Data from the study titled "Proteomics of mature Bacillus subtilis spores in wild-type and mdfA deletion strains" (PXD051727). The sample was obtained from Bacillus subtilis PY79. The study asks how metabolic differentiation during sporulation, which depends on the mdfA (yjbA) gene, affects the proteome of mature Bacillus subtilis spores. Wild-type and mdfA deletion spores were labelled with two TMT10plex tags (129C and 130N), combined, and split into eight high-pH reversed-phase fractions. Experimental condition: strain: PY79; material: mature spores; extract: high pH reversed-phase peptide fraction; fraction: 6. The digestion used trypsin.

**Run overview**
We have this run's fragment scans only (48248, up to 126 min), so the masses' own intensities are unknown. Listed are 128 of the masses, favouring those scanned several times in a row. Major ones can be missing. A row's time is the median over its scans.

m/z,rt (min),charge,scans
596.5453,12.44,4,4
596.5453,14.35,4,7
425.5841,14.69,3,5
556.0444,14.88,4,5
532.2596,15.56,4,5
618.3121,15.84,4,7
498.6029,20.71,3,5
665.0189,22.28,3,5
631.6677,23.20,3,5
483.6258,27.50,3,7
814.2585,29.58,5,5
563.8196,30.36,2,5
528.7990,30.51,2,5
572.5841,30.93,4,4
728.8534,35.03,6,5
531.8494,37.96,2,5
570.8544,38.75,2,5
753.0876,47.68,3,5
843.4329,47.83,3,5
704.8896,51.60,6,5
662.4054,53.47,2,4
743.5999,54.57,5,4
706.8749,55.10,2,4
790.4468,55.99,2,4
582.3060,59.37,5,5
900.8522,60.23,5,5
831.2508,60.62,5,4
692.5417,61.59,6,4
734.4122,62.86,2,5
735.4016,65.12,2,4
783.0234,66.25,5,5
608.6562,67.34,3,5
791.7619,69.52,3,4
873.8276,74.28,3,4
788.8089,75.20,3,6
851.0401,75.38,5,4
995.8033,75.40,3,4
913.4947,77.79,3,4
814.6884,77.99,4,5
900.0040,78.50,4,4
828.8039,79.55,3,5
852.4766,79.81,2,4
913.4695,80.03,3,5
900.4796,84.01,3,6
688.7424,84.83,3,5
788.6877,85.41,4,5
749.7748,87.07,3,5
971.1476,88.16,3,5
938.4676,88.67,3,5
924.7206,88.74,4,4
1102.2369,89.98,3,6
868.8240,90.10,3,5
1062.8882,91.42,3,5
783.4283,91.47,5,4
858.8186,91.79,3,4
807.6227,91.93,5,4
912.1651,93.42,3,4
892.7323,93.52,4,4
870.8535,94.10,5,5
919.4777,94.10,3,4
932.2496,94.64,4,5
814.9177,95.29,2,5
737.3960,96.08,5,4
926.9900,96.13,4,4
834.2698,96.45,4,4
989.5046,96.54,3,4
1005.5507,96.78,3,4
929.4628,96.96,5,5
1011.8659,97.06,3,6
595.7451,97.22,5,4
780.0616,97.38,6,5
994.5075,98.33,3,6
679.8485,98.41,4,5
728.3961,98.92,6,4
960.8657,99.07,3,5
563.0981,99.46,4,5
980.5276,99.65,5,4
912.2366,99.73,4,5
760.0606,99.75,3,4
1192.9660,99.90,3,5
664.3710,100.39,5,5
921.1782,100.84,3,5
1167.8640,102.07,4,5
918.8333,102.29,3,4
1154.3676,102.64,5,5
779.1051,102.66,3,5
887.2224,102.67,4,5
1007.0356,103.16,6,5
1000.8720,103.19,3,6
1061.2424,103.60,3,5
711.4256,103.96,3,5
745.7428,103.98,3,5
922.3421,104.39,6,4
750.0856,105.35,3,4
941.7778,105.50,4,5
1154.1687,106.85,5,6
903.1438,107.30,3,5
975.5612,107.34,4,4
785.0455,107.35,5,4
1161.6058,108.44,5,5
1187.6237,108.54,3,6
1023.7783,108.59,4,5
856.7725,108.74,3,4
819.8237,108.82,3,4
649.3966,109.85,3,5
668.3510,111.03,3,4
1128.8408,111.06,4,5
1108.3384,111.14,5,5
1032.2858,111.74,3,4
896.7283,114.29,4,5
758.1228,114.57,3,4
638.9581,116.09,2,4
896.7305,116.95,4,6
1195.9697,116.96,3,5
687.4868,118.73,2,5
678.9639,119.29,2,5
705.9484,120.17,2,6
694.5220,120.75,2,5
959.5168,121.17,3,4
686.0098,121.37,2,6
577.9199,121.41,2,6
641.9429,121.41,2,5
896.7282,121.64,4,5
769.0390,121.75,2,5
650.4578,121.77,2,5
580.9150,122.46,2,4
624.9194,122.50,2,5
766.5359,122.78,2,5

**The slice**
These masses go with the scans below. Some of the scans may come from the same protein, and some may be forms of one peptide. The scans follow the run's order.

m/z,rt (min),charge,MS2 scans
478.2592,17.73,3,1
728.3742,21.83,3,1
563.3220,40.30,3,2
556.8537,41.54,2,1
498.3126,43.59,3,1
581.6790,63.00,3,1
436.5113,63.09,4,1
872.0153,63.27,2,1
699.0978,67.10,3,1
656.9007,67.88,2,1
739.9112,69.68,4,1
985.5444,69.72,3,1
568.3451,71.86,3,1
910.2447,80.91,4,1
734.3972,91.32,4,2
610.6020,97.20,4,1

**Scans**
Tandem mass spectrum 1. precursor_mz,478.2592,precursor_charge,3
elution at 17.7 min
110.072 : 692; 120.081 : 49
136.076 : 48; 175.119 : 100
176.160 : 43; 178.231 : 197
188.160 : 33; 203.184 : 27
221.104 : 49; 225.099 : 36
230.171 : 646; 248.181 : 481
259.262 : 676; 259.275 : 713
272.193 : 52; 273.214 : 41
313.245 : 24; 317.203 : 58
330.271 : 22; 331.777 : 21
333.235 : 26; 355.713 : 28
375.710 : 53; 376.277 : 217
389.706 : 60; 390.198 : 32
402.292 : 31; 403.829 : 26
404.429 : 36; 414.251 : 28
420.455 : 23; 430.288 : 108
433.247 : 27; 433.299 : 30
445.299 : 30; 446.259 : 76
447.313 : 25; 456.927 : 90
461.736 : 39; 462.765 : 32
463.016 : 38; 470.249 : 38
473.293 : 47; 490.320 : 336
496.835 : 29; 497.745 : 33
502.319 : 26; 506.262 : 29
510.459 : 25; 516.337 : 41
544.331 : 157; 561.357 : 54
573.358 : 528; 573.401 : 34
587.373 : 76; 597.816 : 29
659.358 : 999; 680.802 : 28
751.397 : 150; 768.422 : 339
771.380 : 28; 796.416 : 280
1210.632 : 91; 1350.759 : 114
Labelled peaks: 376.277 y1, 490.320 y2, 317.203 b1, 430.288 b2, 544.331 b3, 659.358 b4, 796.416 b5, 473.293 y2-NH3, 573.358 y3-CH4SO, 389.706 b5-H2O++, 390.198 b5-NH3++, 402.292 a2, 516.337 a3, 768.422 a5, 456.927 parent-CH4SO+++, 110.072 imm. H, 230.171 tag ion
Assignment: (tmt)-SINDHM(ox)NK(tmt)
Probability correct: 0.99
Alternatives: none in contention
From: HTH-type transcriptional regulator MhqR (mhqR, O31672)

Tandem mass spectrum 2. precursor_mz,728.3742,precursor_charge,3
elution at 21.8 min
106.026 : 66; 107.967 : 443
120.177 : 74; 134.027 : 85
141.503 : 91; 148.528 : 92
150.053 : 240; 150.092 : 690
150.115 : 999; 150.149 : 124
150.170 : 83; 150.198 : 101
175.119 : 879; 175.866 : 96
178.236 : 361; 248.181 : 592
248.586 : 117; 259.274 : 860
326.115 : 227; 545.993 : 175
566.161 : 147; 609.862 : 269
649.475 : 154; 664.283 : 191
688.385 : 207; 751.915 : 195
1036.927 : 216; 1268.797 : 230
Labelled peaks: no assignments
Assignment: unidentified

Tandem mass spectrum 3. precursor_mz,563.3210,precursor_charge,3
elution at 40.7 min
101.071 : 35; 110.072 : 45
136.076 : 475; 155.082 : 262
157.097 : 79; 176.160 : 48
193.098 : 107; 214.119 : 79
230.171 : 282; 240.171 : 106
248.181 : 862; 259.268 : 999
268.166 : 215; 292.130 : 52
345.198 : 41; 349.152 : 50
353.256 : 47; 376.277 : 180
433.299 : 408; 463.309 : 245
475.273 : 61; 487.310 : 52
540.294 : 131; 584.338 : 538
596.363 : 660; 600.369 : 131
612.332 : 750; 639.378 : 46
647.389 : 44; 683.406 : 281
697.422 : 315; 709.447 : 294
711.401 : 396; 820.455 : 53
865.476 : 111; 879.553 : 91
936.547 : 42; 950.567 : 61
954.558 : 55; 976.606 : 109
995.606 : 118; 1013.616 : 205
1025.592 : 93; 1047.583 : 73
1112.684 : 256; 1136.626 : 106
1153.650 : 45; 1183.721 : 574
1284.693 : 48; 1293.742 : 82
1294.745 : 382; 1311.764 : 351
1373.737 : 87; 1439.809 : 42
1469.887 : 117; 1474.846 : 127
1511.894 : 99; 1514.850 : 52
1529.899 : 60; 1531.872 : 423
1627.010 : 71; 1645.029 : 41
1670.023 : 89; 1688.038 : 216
Labelled peaks: no assignments
Assignment: none found
Seems to contain ions of: (tmt)-TSGHVPGIIYGK(tmt), 3+, precursor 563.00. Ions: 376.277 y1, 433.299 y2, 475.273 b3, 596.363 y3, 612.332 b4, 709.447 y4, 711.401 b5, 865.476 b7, 879.553 y6, 976.606 y7

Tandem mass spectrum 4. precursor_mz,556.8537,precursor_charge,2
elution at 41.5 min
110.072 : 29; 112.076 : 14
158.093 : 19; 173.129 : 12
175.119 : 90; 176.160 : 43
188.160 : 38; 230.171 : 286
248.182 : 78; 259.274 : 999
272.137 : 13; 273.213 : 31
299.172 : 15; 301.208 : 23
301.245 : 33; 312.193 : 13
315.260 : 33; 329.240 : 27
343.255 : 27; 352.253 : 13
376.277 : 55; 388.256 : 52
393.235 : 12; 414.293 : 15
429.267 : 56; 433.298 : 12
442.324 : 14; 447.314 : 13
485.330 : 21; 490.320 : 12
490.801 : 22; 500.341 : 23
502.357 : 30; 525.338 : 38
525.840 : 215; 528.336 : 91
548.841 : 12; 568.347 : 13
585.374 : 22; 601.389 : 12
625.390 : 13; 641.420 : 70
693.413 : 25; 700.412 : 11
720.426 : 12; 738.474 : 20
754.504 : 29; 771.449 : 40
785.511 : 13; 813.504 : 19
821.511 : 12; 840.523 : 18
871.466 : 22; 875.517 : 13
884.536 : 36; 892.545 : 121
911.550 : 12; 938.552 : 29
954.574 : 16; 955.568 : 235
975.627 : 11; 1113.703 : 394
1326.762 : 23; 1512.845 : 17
Labelled peaks: 175.119 y1, 585.374 y5, 301.208 b1, 429.267 b2, 528.336 b3, 625.390 b4, 738.474 b5, 158.093 y1-NH3, 568.347 y5-NH3, 821.511 b6-H2O, 273.213 a1, 500.341 a3, 230.171 tag ion
Assignment: (tmt)-AQVPITVR
Probability correct: 0.90
Alternatives: none in contention
From: Acetoin:2,6-dichlorophenolindophenol oxidoreductase subunit beta (acoB, O34591)

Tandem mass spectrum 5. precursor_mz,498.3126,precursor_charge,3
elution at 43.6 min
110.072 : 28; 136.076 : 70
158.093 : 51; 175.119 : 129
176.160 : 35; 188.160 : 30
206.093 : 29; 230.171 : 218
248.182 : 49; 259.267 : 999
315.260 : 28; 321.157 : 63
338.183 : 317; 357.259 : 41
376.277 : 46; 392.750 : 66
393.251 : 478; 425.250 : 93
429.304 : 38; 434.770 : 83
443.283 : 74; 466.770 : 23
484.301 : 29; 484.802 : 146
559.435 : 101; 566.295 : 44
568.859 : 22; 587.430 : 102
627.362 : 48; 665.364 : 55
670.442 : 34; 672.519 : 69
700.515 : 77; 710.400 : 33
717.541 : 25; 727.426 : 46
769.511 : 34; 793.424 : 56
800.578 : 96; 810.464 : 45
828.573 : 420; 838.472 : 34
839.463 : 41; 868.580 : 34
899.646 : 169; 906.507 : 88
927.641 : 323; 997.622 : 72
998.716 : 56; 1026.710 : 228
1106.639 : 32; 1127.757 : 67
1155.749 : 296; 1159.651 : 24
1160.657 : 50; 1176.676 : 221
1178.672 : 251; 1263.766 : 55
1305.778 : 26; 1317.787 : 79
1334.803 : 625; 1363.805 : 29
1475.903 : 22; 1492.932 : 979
Labelled peaks: 175.119 y1, 338.183 y2, 566.295 y4, 665.364 y5, 793.424 y6, 906.507 y7, 587.430 b1, 700.515 b2, 828.573 b3, 927.641 b4, 1026.710 b5, 1155.749 b6, 158.093 y1-NH3, 321.157 y2-NH3, 559.435 a1, 672.519 a2, 800.578 a3, 899.646 a4, 998.716 a5, 1127.757 a6, 1492.932 parent, 136.076 imm. Y, 230.171 tag ion
Assignment: (tmt)-K(tmt)LQVVEYR
Probability correct: 0.99
Alternatives: none in contention
From: Stage V sporulation protein B (spoVB, Q00758)

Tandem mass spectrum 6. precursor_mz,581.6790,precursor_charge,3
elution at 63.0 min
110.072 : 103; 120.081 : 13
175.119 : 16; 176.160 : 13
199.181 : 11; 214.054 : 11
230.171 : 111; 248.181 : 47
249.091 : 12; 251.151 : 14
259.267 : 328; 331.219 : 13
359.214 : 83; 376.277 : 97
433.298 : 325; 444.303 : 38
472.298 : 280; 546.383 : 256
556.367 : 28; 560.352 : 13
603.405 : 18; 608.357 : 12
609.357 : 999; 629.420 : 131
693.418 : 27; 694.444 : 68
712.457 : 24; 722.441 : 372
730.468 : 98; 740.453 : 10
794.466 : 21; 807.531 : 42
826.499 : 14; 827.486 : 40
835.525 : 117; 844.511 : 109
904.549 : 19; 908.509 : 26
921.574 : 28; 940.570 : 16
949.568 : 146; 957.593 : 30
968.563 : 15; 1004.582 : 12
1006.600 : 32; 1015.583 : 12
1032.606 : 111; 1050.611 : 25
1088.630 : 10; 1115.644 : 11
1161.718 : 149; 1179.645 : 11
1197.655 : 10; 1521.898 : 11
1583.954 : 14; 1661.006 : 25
Labelled peaks: 376.277 y1, 433.298 y2, 546.383 y3, 693.418 y4, 794.466 y5, 908.509 y6, 359.214 b1, 472.298 b2, 609.357 b3, 722.441 b4, 835.525 b5, 949.568 b6, 1050.611 b7, 1197.655 b8, 629.420 y4-CH4SO, 730.468 y5-CH4SO, 844.511 y6-CH4SO, 957.593 y7-CH4SO, 1032.606 b7-H2O, 1179.645 b8-H2O, 331.219 a1, 444.303 a2, 694.444 a4, 807.531 a5, 921.574 a6, 560.352 parent-CH4SO+++, 249.091 internal-TM(ox), 251.151 internal-LH, 110.072 imm. H, 230.171 tag ion
Assignment: (tmt)-ELHLLNTM(ox)LGK(tmt)
Probability correct: 0.99
Alternatives: none in contention
From: Catabolite control protein A (ccpA, P25144)

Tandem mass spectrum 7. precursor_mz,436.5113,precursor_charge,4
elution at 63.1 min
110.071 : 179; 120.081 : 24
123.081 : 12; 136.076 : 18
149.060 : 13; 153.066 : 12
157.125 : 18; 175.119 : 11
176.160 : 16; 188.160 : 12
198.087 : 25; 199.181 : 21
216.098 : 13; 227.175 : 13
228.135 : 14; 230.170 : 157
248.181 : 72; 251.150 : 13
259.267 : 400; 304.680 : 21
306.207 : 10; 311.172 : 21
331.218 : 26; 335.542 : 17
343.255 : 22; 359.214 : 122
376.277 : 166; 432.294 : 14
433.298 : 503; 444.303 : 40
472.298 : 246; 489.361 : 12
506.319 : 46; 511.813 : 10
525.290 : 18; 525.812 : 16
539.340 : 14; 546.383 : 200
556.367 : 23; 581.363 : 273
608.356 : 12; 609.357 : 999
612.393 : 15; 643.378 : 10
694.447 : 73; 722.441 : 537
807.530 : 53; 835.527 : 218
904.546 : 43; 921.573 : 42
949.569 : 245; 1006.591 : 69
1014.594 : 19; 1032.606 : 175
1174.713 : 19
The same neutral mass as scan 6, in a different charge state and at about the same time. Recurring here: that scan's b2, b3, b4, b5, b6, y1, y2 and y3.
Labelled peaks: 376.277 y1, 433.298 y2, 546.383 y3, 359.214 b1, 472.298 b2, 609.357 b3, 722.441 b4, 835.527 b5, 949.569 b6, 525.812 b7++, 1032.606 b7-H2O, 331.218 a1, 444.303 a2, 581.363 a3, 694.447 a4, 807.530 a5, 921.573 a6, 198.087 internal-NT-H2O, 199.181 internal-LL-CO, 216.098 internal-NT, 227.175 internal-LL, 228.135 internal-LN, 251.150 internal-LH, 110.071 imm. H, 230.170 tag ion
Assignment: (tmt)-ELHLLNTM(ox)LGK(tmt)
Probability correct: 0.99
Alternatives: none in contention
From: Catabolite control protein A (ccpA, P25144)

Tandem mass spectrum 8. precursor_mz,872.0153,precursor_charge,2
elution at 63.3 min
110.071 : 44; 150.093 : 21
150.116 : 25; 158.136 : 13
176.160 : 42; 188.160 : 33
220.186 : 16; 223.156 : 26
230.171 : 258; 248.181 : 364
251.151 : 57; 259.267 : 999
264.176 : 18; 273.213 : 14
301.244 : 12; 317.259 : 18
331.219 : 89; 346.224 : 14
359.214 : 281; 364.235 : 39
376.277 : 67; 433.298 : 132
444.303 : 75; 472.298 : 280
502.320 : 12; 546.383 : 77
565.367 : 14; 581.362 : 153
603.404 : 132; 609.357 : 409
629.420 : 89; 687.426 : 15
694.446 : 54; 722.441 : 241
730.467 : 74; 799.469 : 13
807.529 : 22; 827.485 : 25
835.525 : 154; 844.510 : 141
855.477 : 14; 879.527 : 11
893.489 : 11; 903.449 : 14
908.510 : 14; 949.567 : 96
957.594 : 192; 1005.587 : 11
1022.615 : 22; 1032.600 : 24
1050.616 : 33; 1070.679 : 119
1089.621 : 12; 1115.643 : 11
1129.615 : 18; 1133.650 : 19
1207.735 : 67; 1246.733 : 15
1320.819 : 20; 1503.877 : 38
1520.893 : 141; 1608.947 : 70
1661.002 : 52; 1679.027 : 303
The same neutral mass as scan 7, in a different charge state and at about the same time. Shared peaks include scan 7's b2, b3, b4, b5, b6, y1, y2 and y3.
Labelled peaks: 376.277 y1, 433.298 y2, 546.383 y3, 908.510 y6, 359.214 b1, 472.298 b2, 609.357 b3, 722.441 b4, 835.525 b5, 949.567 b6, 1050.616 b7, 629.420 y4-CH4SO, 730.467 y5-CH4SO, 844.510 y6-CH4SO, 957.594 y7-CH4SO, 1070.679 y8-CH4SO, 1207.735 y9-CH4SO, 1320.819 y10-CH4SO, 1032.600 b7-H2O, 1133.650 b8-CH4SO, 1246.733 b9-CH4SO, 331.219 a1, 444.303 a2, 581.362 a3, 694.446 a4, 807.529 a5, 1022.615 a7, 364.235 internal-LHL, 110.071 imm. H, 230.171 tag ion
Assignment: (tmt)-ELHLLNTM(ox)LGK(tmt)
Probability correct: 0.99
Alternatives: none in contention
From: Catabolite control protein A (ccpA, P25144)

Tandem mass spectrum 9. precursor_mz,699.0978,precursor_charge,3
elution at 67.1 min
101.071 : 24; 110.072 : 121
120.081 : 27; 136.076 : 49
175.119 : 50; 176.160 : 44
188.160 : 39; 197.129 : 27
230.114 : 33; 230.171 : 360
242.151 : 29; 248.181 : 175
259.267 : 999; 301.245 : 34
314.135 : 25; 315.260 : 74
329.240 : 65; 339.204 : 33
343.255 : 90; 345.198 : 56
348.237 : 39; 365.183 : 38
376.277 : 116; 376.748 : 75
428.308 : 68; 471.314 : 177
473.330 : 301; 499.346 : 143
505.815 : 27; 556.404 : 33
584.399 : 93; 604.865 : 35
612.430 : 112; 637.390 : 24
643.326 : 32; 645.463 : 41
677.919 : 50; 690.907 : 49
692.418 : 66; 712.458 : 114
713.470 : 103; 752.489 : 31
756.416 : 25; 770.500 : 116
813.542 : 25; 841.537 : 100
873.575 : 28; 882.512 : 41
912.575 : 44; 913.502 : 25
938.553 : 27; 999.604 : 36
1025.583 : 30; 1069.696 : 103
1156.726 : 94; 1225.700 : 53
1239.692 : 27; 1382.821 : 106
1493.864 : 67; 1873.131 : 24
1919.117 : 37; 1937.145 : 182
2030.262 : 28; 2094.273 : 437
Labelled peaks: 175.119 y1, 645.463 y3, 873.575 y5, 1069.696 y7, 1156.726 y8, 1382.821 y10, 343.255 b1, 471.314 b2, 584.399 b3, 712.458 b4, 938.553 b6, 1025.583 b7, 1493.864 y11-NH3, 315.260 a1, 556.404 a3, 2094.273 parent, 101.071 imm. Q, 230.171 tag ion
Assignment: (tmt)-LQIQPESPVVELK(tmt)R at M+1
Probability correct: 0.99
Alternatives: none in contention
From: Uncharacterized HTH-type transcriptional regulator YurK (yurK, O32152)

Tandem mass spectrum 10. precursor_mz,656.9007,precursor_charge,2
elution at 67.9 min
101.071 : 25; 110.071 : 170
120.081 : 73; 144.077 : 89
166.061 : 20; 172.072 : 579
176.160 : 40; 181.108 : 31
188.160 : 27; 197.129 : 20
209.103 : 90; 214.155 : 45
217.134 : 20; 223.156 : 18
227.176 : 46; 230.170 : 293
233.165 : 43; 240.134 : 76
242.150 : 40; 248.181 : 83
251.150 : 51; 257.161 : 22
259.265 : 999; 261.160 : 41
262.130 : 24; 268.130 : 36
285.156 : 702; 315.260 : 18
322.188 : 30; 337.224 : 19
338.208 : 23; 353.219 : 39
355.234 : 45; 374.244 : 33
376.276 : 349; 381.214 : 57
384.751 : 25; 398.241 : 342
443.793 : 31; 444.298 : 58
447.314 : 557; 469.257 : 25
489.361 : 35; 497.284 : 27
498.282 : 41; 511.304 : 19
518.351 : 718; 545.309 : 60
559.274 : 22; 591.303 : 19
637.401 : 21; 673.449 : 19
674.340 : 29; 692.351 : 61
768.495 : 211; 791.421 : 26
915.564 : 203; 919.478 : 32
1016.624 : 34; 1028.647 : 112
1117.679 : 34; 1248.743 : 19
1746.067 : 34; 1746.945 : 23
Labelled peaks: no assignments
Assignment: no peptide assigned

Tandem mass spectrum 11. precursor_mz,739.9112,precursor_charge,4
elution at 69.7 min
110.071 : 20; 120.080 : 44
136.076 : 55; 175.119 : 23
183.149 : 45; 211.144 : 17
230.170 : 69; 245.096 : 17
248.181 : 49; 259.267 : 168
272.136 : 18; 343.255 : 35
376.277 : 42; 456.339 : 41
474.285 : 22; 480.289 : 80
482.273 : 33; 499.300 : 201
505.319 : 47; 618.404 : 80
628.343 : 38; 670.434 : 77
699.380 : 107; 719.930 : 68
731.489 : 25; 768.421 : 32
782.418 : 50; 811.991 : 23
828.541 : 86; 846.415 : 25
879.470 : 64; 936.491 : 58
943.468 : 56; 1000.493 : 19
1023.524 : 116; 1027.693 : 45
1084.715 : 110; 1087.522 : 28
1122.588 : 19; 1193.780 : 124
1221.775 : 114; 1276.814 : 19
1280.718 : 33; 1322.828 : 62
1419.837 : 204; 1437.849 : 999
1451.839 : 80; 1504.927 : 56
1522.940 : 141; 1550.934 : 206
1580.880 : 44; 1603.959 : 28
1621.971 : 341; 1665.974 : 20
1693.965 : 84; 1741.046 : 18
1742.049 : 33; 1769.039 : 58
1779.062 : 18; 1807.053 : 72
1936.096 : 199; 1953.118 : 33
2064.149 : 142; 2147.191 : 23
Labelled peaks: 175.119 y1, 499.300 y4, 628.343 y5, 699.380 y6, 846.415 y7, 943.468 y8, 1000.493 y9, 1087.522 y10, 343.255 b1, 456.339 b2, 670.434 b4, 1027.693 b5, 1084.715 b6, 1221.775 b7, 1322.828 b8, 1437.849 b9, 1550.934 b10, 1621.971 b11, 1769.039 b12, 272.136 y2-NH3, 482.273 y4-NH3, 782.418 y7-CH4SO, 879.470 y8-CH4SO, 936.491 y9-CH4SO, 1023.524 y10-CH4SO, 1122.588 y11-CH4SO, 1419.837 b9-H2O, 1603.959 b11-H2O, 1193.780 a7, 1522.940 a10, 1741.046 a12, 183.149 internal-PI-CO, 211.144 internal-PI, 245.096 internal-PM(ox), 110.071 imm. H, 120.080 imm. F, 230.170 tag ion, 1742.049 a12 isotope
Assignment: (tmt)-LLVDK(tmt)GHTDIAFVSGPM(ox)AEPINR at M+2
Probability correct: 0.99
Alternatives: none in contention
From: Catabolite control protein A (ccpA, P25144)

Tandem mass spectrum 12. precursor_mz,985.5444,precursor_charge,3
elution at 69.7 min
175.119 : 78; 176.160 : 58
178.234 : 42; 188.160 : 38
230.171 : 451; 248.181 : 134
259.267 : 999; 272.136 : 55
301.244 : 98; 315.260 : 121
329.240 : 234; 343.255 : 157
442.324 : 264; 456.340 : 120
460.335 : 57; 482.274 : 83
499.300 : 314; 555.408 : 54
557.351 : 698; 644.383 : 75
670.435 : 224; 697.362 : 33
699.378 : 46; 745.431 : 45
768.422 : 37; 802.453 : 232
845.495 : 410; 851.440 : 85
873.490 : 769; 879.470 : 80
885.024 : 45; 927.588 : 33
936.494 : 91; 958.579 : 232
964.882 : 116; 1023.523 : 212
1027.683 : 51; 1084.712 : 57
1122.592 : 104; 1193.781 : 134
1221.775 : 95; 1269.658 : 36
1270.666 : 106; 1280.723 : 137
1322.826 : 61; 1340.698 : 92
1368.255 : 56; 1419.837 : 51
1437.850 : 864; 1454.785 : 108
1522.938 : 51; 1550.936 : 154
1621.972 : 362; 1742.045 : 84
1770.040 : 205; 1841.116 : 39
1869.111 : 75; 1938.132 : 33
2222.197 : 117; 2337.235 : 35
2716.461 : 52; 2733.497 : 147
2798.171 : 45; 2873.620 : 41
Labelled peaks: 175.119 y1, 499.300 y4, 699.378 y6, 343.255 b1, 456.340 b2, 555.408 b3, 670.435 b4, 1084.712 b6, 1221.775 b7, 1322.826 b8, 1437.850 b9, 1550.936 b10, 1621.972 b11, 885.024 b12++, 272.136 y2-NH3, 482.274 y4-NH3, 879.470 y8-CH4SO, 936.494 y9-CH4SO, 1023.523 y10-CH4SO, 1122.592 y11-CH4SO, 1269.658 y12-CH4SO, 1340.698 y13-CH4SO, 1419.837 b9-H2O, 315.260 a1, 1193.781 a7, 1522.938 a10, 230.171 tag ion
Assignment: (tmt)-LLVDK(tmt)GHTDIAFVSGPM(ox)AEPINR
Probability correct: 0.99
Alternatives: none in contention
From: Catabolite control protein A (ccpA, P25144)

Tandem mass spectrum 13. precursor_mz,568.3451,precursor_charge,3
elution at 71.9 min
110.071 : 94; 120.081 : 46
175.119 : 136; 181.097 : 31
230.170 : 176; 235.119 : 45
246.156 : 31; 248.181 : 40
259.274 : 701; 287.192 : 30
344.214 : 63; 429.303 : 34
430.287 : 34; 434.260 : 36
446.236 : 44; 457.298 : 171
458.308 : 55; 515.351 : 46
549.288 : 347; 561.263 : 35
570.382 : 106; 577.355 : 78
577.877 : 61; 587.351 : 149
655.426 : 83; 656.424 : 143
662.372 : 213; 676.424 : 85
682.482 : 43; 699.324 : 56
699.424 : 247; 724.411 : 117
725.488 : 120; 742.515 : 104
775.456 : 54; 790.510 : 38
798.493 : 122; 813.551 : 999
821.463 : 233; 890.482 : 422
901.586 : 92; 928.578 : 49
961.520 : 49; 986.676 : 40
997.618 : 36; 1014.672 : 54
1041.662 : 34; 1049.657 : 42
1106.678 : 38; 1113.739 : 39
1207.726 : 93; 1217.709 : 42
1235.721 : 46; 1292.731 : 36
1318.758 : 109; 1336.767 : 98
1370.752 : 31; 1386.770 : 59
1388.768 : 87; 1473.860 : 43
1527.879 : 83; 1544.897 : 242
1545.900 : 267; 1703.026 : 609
Labelled peaks: 175.119 y1, 742.515 y4, 813.551 y5, 928.578 y6, 1041.662 y7, 577.877 y8++, 287.192 b1, 434.260 b2, 549.288 b3, 662.372 b4, 775.456 b5, 890.482 b6, 961.520 b7, 515.351 y2-NH3, 725.488 y4-NH3, 1703.026 parent, 120.081 imm. F, 230.170 tag ion
Assignment: (tmt)-GFDLLDAPIK(tmt)R
Probability correct: 0.99
Alternatives: none in contention
From: Acetoin:2,6-dichlorophenolindophenol oxidoreductase subunit beta (acoB, O34591)

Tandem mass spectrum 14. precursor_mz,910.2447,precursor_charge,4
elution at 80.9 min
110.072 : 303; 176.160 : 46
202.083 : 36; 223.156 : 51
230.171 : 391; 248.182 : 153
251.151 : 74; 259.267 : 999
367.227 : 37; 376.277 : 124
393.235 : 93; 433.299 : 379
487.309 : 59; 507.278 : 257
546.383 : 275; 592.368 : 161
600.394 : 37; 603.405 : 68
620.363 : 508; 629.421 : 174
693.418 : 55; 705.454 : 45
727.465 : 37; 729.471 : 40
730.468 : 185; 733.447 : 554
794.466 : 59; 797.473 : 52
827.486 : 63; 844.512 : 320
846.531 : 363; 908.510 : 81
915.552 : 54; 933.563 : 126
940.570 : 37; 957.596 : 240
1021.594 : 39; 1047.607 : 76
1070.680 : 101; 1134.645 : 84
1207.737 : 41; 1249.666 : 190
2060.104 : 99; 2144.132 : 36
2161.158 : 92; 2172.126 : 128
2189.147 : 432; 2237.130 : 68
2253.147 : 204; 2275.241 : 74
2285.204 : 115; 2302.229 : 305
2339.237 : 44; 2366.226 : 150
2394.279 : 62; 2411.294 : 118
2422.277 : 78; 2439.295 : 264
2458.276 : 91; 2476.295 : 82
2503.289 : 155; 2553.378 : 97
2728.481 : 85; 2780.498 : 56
Relative to scan 7, this peptide measures about 1894.93 Da heavier. The peaks in common include that scan's y1, y2 and y3.
Labelled peaks: 376.277 y1, 433.299 y2, 546.383 y3, 693.418 y4, 794.466 y5, 908.510 y6, 1021.594 y7, 393.235 b1, 507.278 b2, 620.363 b3, 733.447 b4, 846.531 b5, 933.563 b6, 1047.607 b7, 1134.645 b8, 1249.666 b9, 629.421 y4-CH4SO, 730.468 y5-CH4SO, 844.512 y6-CH4SO, 957.596 y7-CH4SO, 1070.680 y8-CH4SO, 1207.737 y9-CH4SO, 915.552 b6-H2O, 2237.130 b15-NH3, 2553.378 b18-CH4SO, 2780.498 b20-CH4SO, 592.368 a3, 705.454 a4, 600.394 internal-K(tmt)EL, 110.072 imm. H, 230.171 tag ion
Assignment: (tmt)-YNIILSNSDQNM(ox)EK(tmt)ELHLLNTM(ox)LGK(tmt)
Probability correct: 0.99
Alternatives: none in contention
From: Catabolite control protein A (ccpA, P25144)

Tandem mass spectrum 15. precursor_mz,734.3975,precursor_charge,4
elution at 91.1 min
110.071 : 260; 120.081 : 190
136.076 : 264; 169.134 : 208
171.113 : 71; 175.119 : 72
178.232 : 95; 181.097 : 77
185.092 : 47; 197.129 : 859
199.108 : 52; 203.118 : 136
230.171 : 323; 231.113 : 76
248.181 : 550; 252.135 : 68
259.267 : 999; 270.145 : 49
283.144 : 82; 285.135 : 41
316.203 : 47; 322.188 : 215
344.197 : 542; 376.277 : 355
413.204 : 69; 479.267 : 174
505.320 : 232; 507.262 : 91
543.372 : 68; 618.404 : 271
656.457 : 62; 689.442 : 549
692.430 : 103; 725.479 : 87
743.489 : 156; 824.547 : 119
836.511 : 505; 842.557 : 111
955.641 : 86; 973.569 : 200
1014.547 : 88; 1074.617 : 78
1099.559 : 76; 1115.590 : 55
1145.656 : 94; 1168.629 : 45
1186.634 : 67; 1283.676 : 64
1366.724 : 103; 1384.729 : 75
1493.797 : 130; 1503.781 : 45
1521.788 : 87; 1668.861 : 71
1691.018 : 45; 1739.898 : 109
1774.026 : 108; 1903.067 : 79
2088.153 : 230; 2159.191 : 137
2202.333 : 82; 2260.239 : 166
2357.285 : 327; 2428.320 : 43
Labelled peaks: no assignments
Assignment: no reliable match

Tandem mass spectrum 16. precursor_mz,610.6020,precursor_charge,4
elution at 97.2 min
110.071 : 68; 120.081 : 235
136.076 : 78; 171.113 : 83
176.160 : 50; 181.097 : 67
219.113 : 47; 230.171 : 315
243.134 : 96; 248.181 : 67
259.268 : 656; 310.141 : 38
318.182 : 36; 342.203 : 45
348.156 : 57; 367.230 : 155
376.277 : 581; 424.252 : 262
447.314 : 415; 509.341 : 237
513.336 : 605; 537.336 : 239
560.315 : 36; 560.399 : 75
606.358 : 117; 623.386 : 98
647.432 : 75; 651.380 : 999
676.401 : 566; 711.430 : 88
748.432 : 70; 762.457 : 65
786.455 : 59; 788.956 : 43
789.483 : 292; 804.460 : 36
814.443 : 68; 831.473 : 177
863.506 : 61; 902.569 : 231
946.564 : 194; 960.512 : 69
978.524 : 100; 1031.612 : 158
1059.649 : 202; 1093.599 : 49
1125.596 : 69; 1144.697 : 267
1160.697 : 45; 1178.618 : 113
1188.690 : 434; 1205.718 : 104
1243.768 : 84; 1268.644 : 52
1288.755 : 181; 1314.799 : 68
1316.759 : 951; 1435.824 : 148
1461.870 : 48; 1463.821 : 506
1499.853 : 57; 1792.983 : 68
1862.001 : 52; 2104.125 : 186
Labelled peaks: 376.277 y1, 513.336 y2, 676.401 y3, 789.483 y4, 902.569 y5, 1031.612 y6, 1144.697 y7, 1243.768 y8, 1314.799 y9, 1461.870 y10, 367.230 b1, 424.252 b2, 537.336 b3, 651.380 b4, 748.432 b5, 978.524 b7, 1125.596 b8, 831.473 b6-H2O, 960.512 b7-H2O, 1178.618 b9-H2O, 509.341 a3, 623.386 a4, 171.113 internal-GL, 219.113 internal-FA, 243.134 internal-LE, 318.182 internal-FAV, 342.203 internal-VLE, 348.156 internal-EFA, 110.071 imm. H, 120.081 imm. F, 136.076 imm. Y, 230.171 tag ion
Assignment: (tmt)-HGLNPTEFAVLELLYHK(tmt)
Probability correct: 0.99
Alternatives: none in contention
From: HTH-type transcriptional regulator MhqR (mhqR, O31672)

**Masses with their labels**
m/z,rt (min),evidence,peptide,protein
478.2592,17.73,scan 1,(tmt)-SINDHM(ox)NK(tmt),mhqR
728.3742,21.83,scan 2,unknown,-
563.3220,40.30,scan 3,unknown,-
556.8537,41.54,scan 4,(tmt)-AQVPITVR,acoB
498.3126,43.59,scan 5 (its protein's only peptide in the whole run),(tmt)-K(tmt)LQVVEYR,spoVB (rests on one peptide)
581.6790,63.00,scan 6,(tmt)-ELHLLNTM(ox)LGK(tmt),ccpA
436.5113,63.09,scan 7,(tmt)-ELHLLNTM(ox)LGK(tmt),ccpA
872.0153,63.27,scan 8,(tmt)-ELHLLNTM(ox)LGK(tmt),ccpA
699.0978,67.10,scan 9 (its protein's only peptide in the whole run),(tmt)-LQIQPESPVVELK(tmt)R at M+1,yurK (rests on one peptide)
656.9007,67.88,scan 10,unknown,-
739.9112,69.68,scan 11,(tmt)-LLVDK(tmt)GHTDIAFVSGPM(ox)AEPINR at M+2,ccpA
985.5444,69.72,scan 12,(tmt)-LLVDK(tmt)GHTDIAFVSGPM(ox)AEPINR,ccpA
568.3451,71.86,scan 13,(tmt)-GFDLLDAPIK(tmt)R,acoB
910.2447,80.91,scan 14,(tmt)-YNIILSNSDQNM(ox)EK(tmt)ELHLLNTM(ox)LGK(tmt),ccpA
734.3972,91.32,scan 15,unknown,-
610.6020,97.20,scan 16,(tmt)-HGLNPTEFAVLELLYHK(tmt),mhqR

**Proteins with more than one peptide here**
- Scans 1 and 16: 2 peptides of HTH-type transcriptional regulator MhqR (mhqR, O31672). These scans cover residues 18-25 and 30-46 of its 145 residues.
- Scans 4 and 13: 2 peptides of Acetoin:2,6-dichlorophenolindophenol oxidoreductase subunit beta (acoB, O34591). These scans cover residues 122-129 and 293-303 of its 342 residues.
- Scans 6, 7, 8, 11, 12 and 14: 3 peptides of Catabolite control protein A (ccpA, P25144). These scans cover residues 92-116 and 172-194 of its 334 residues.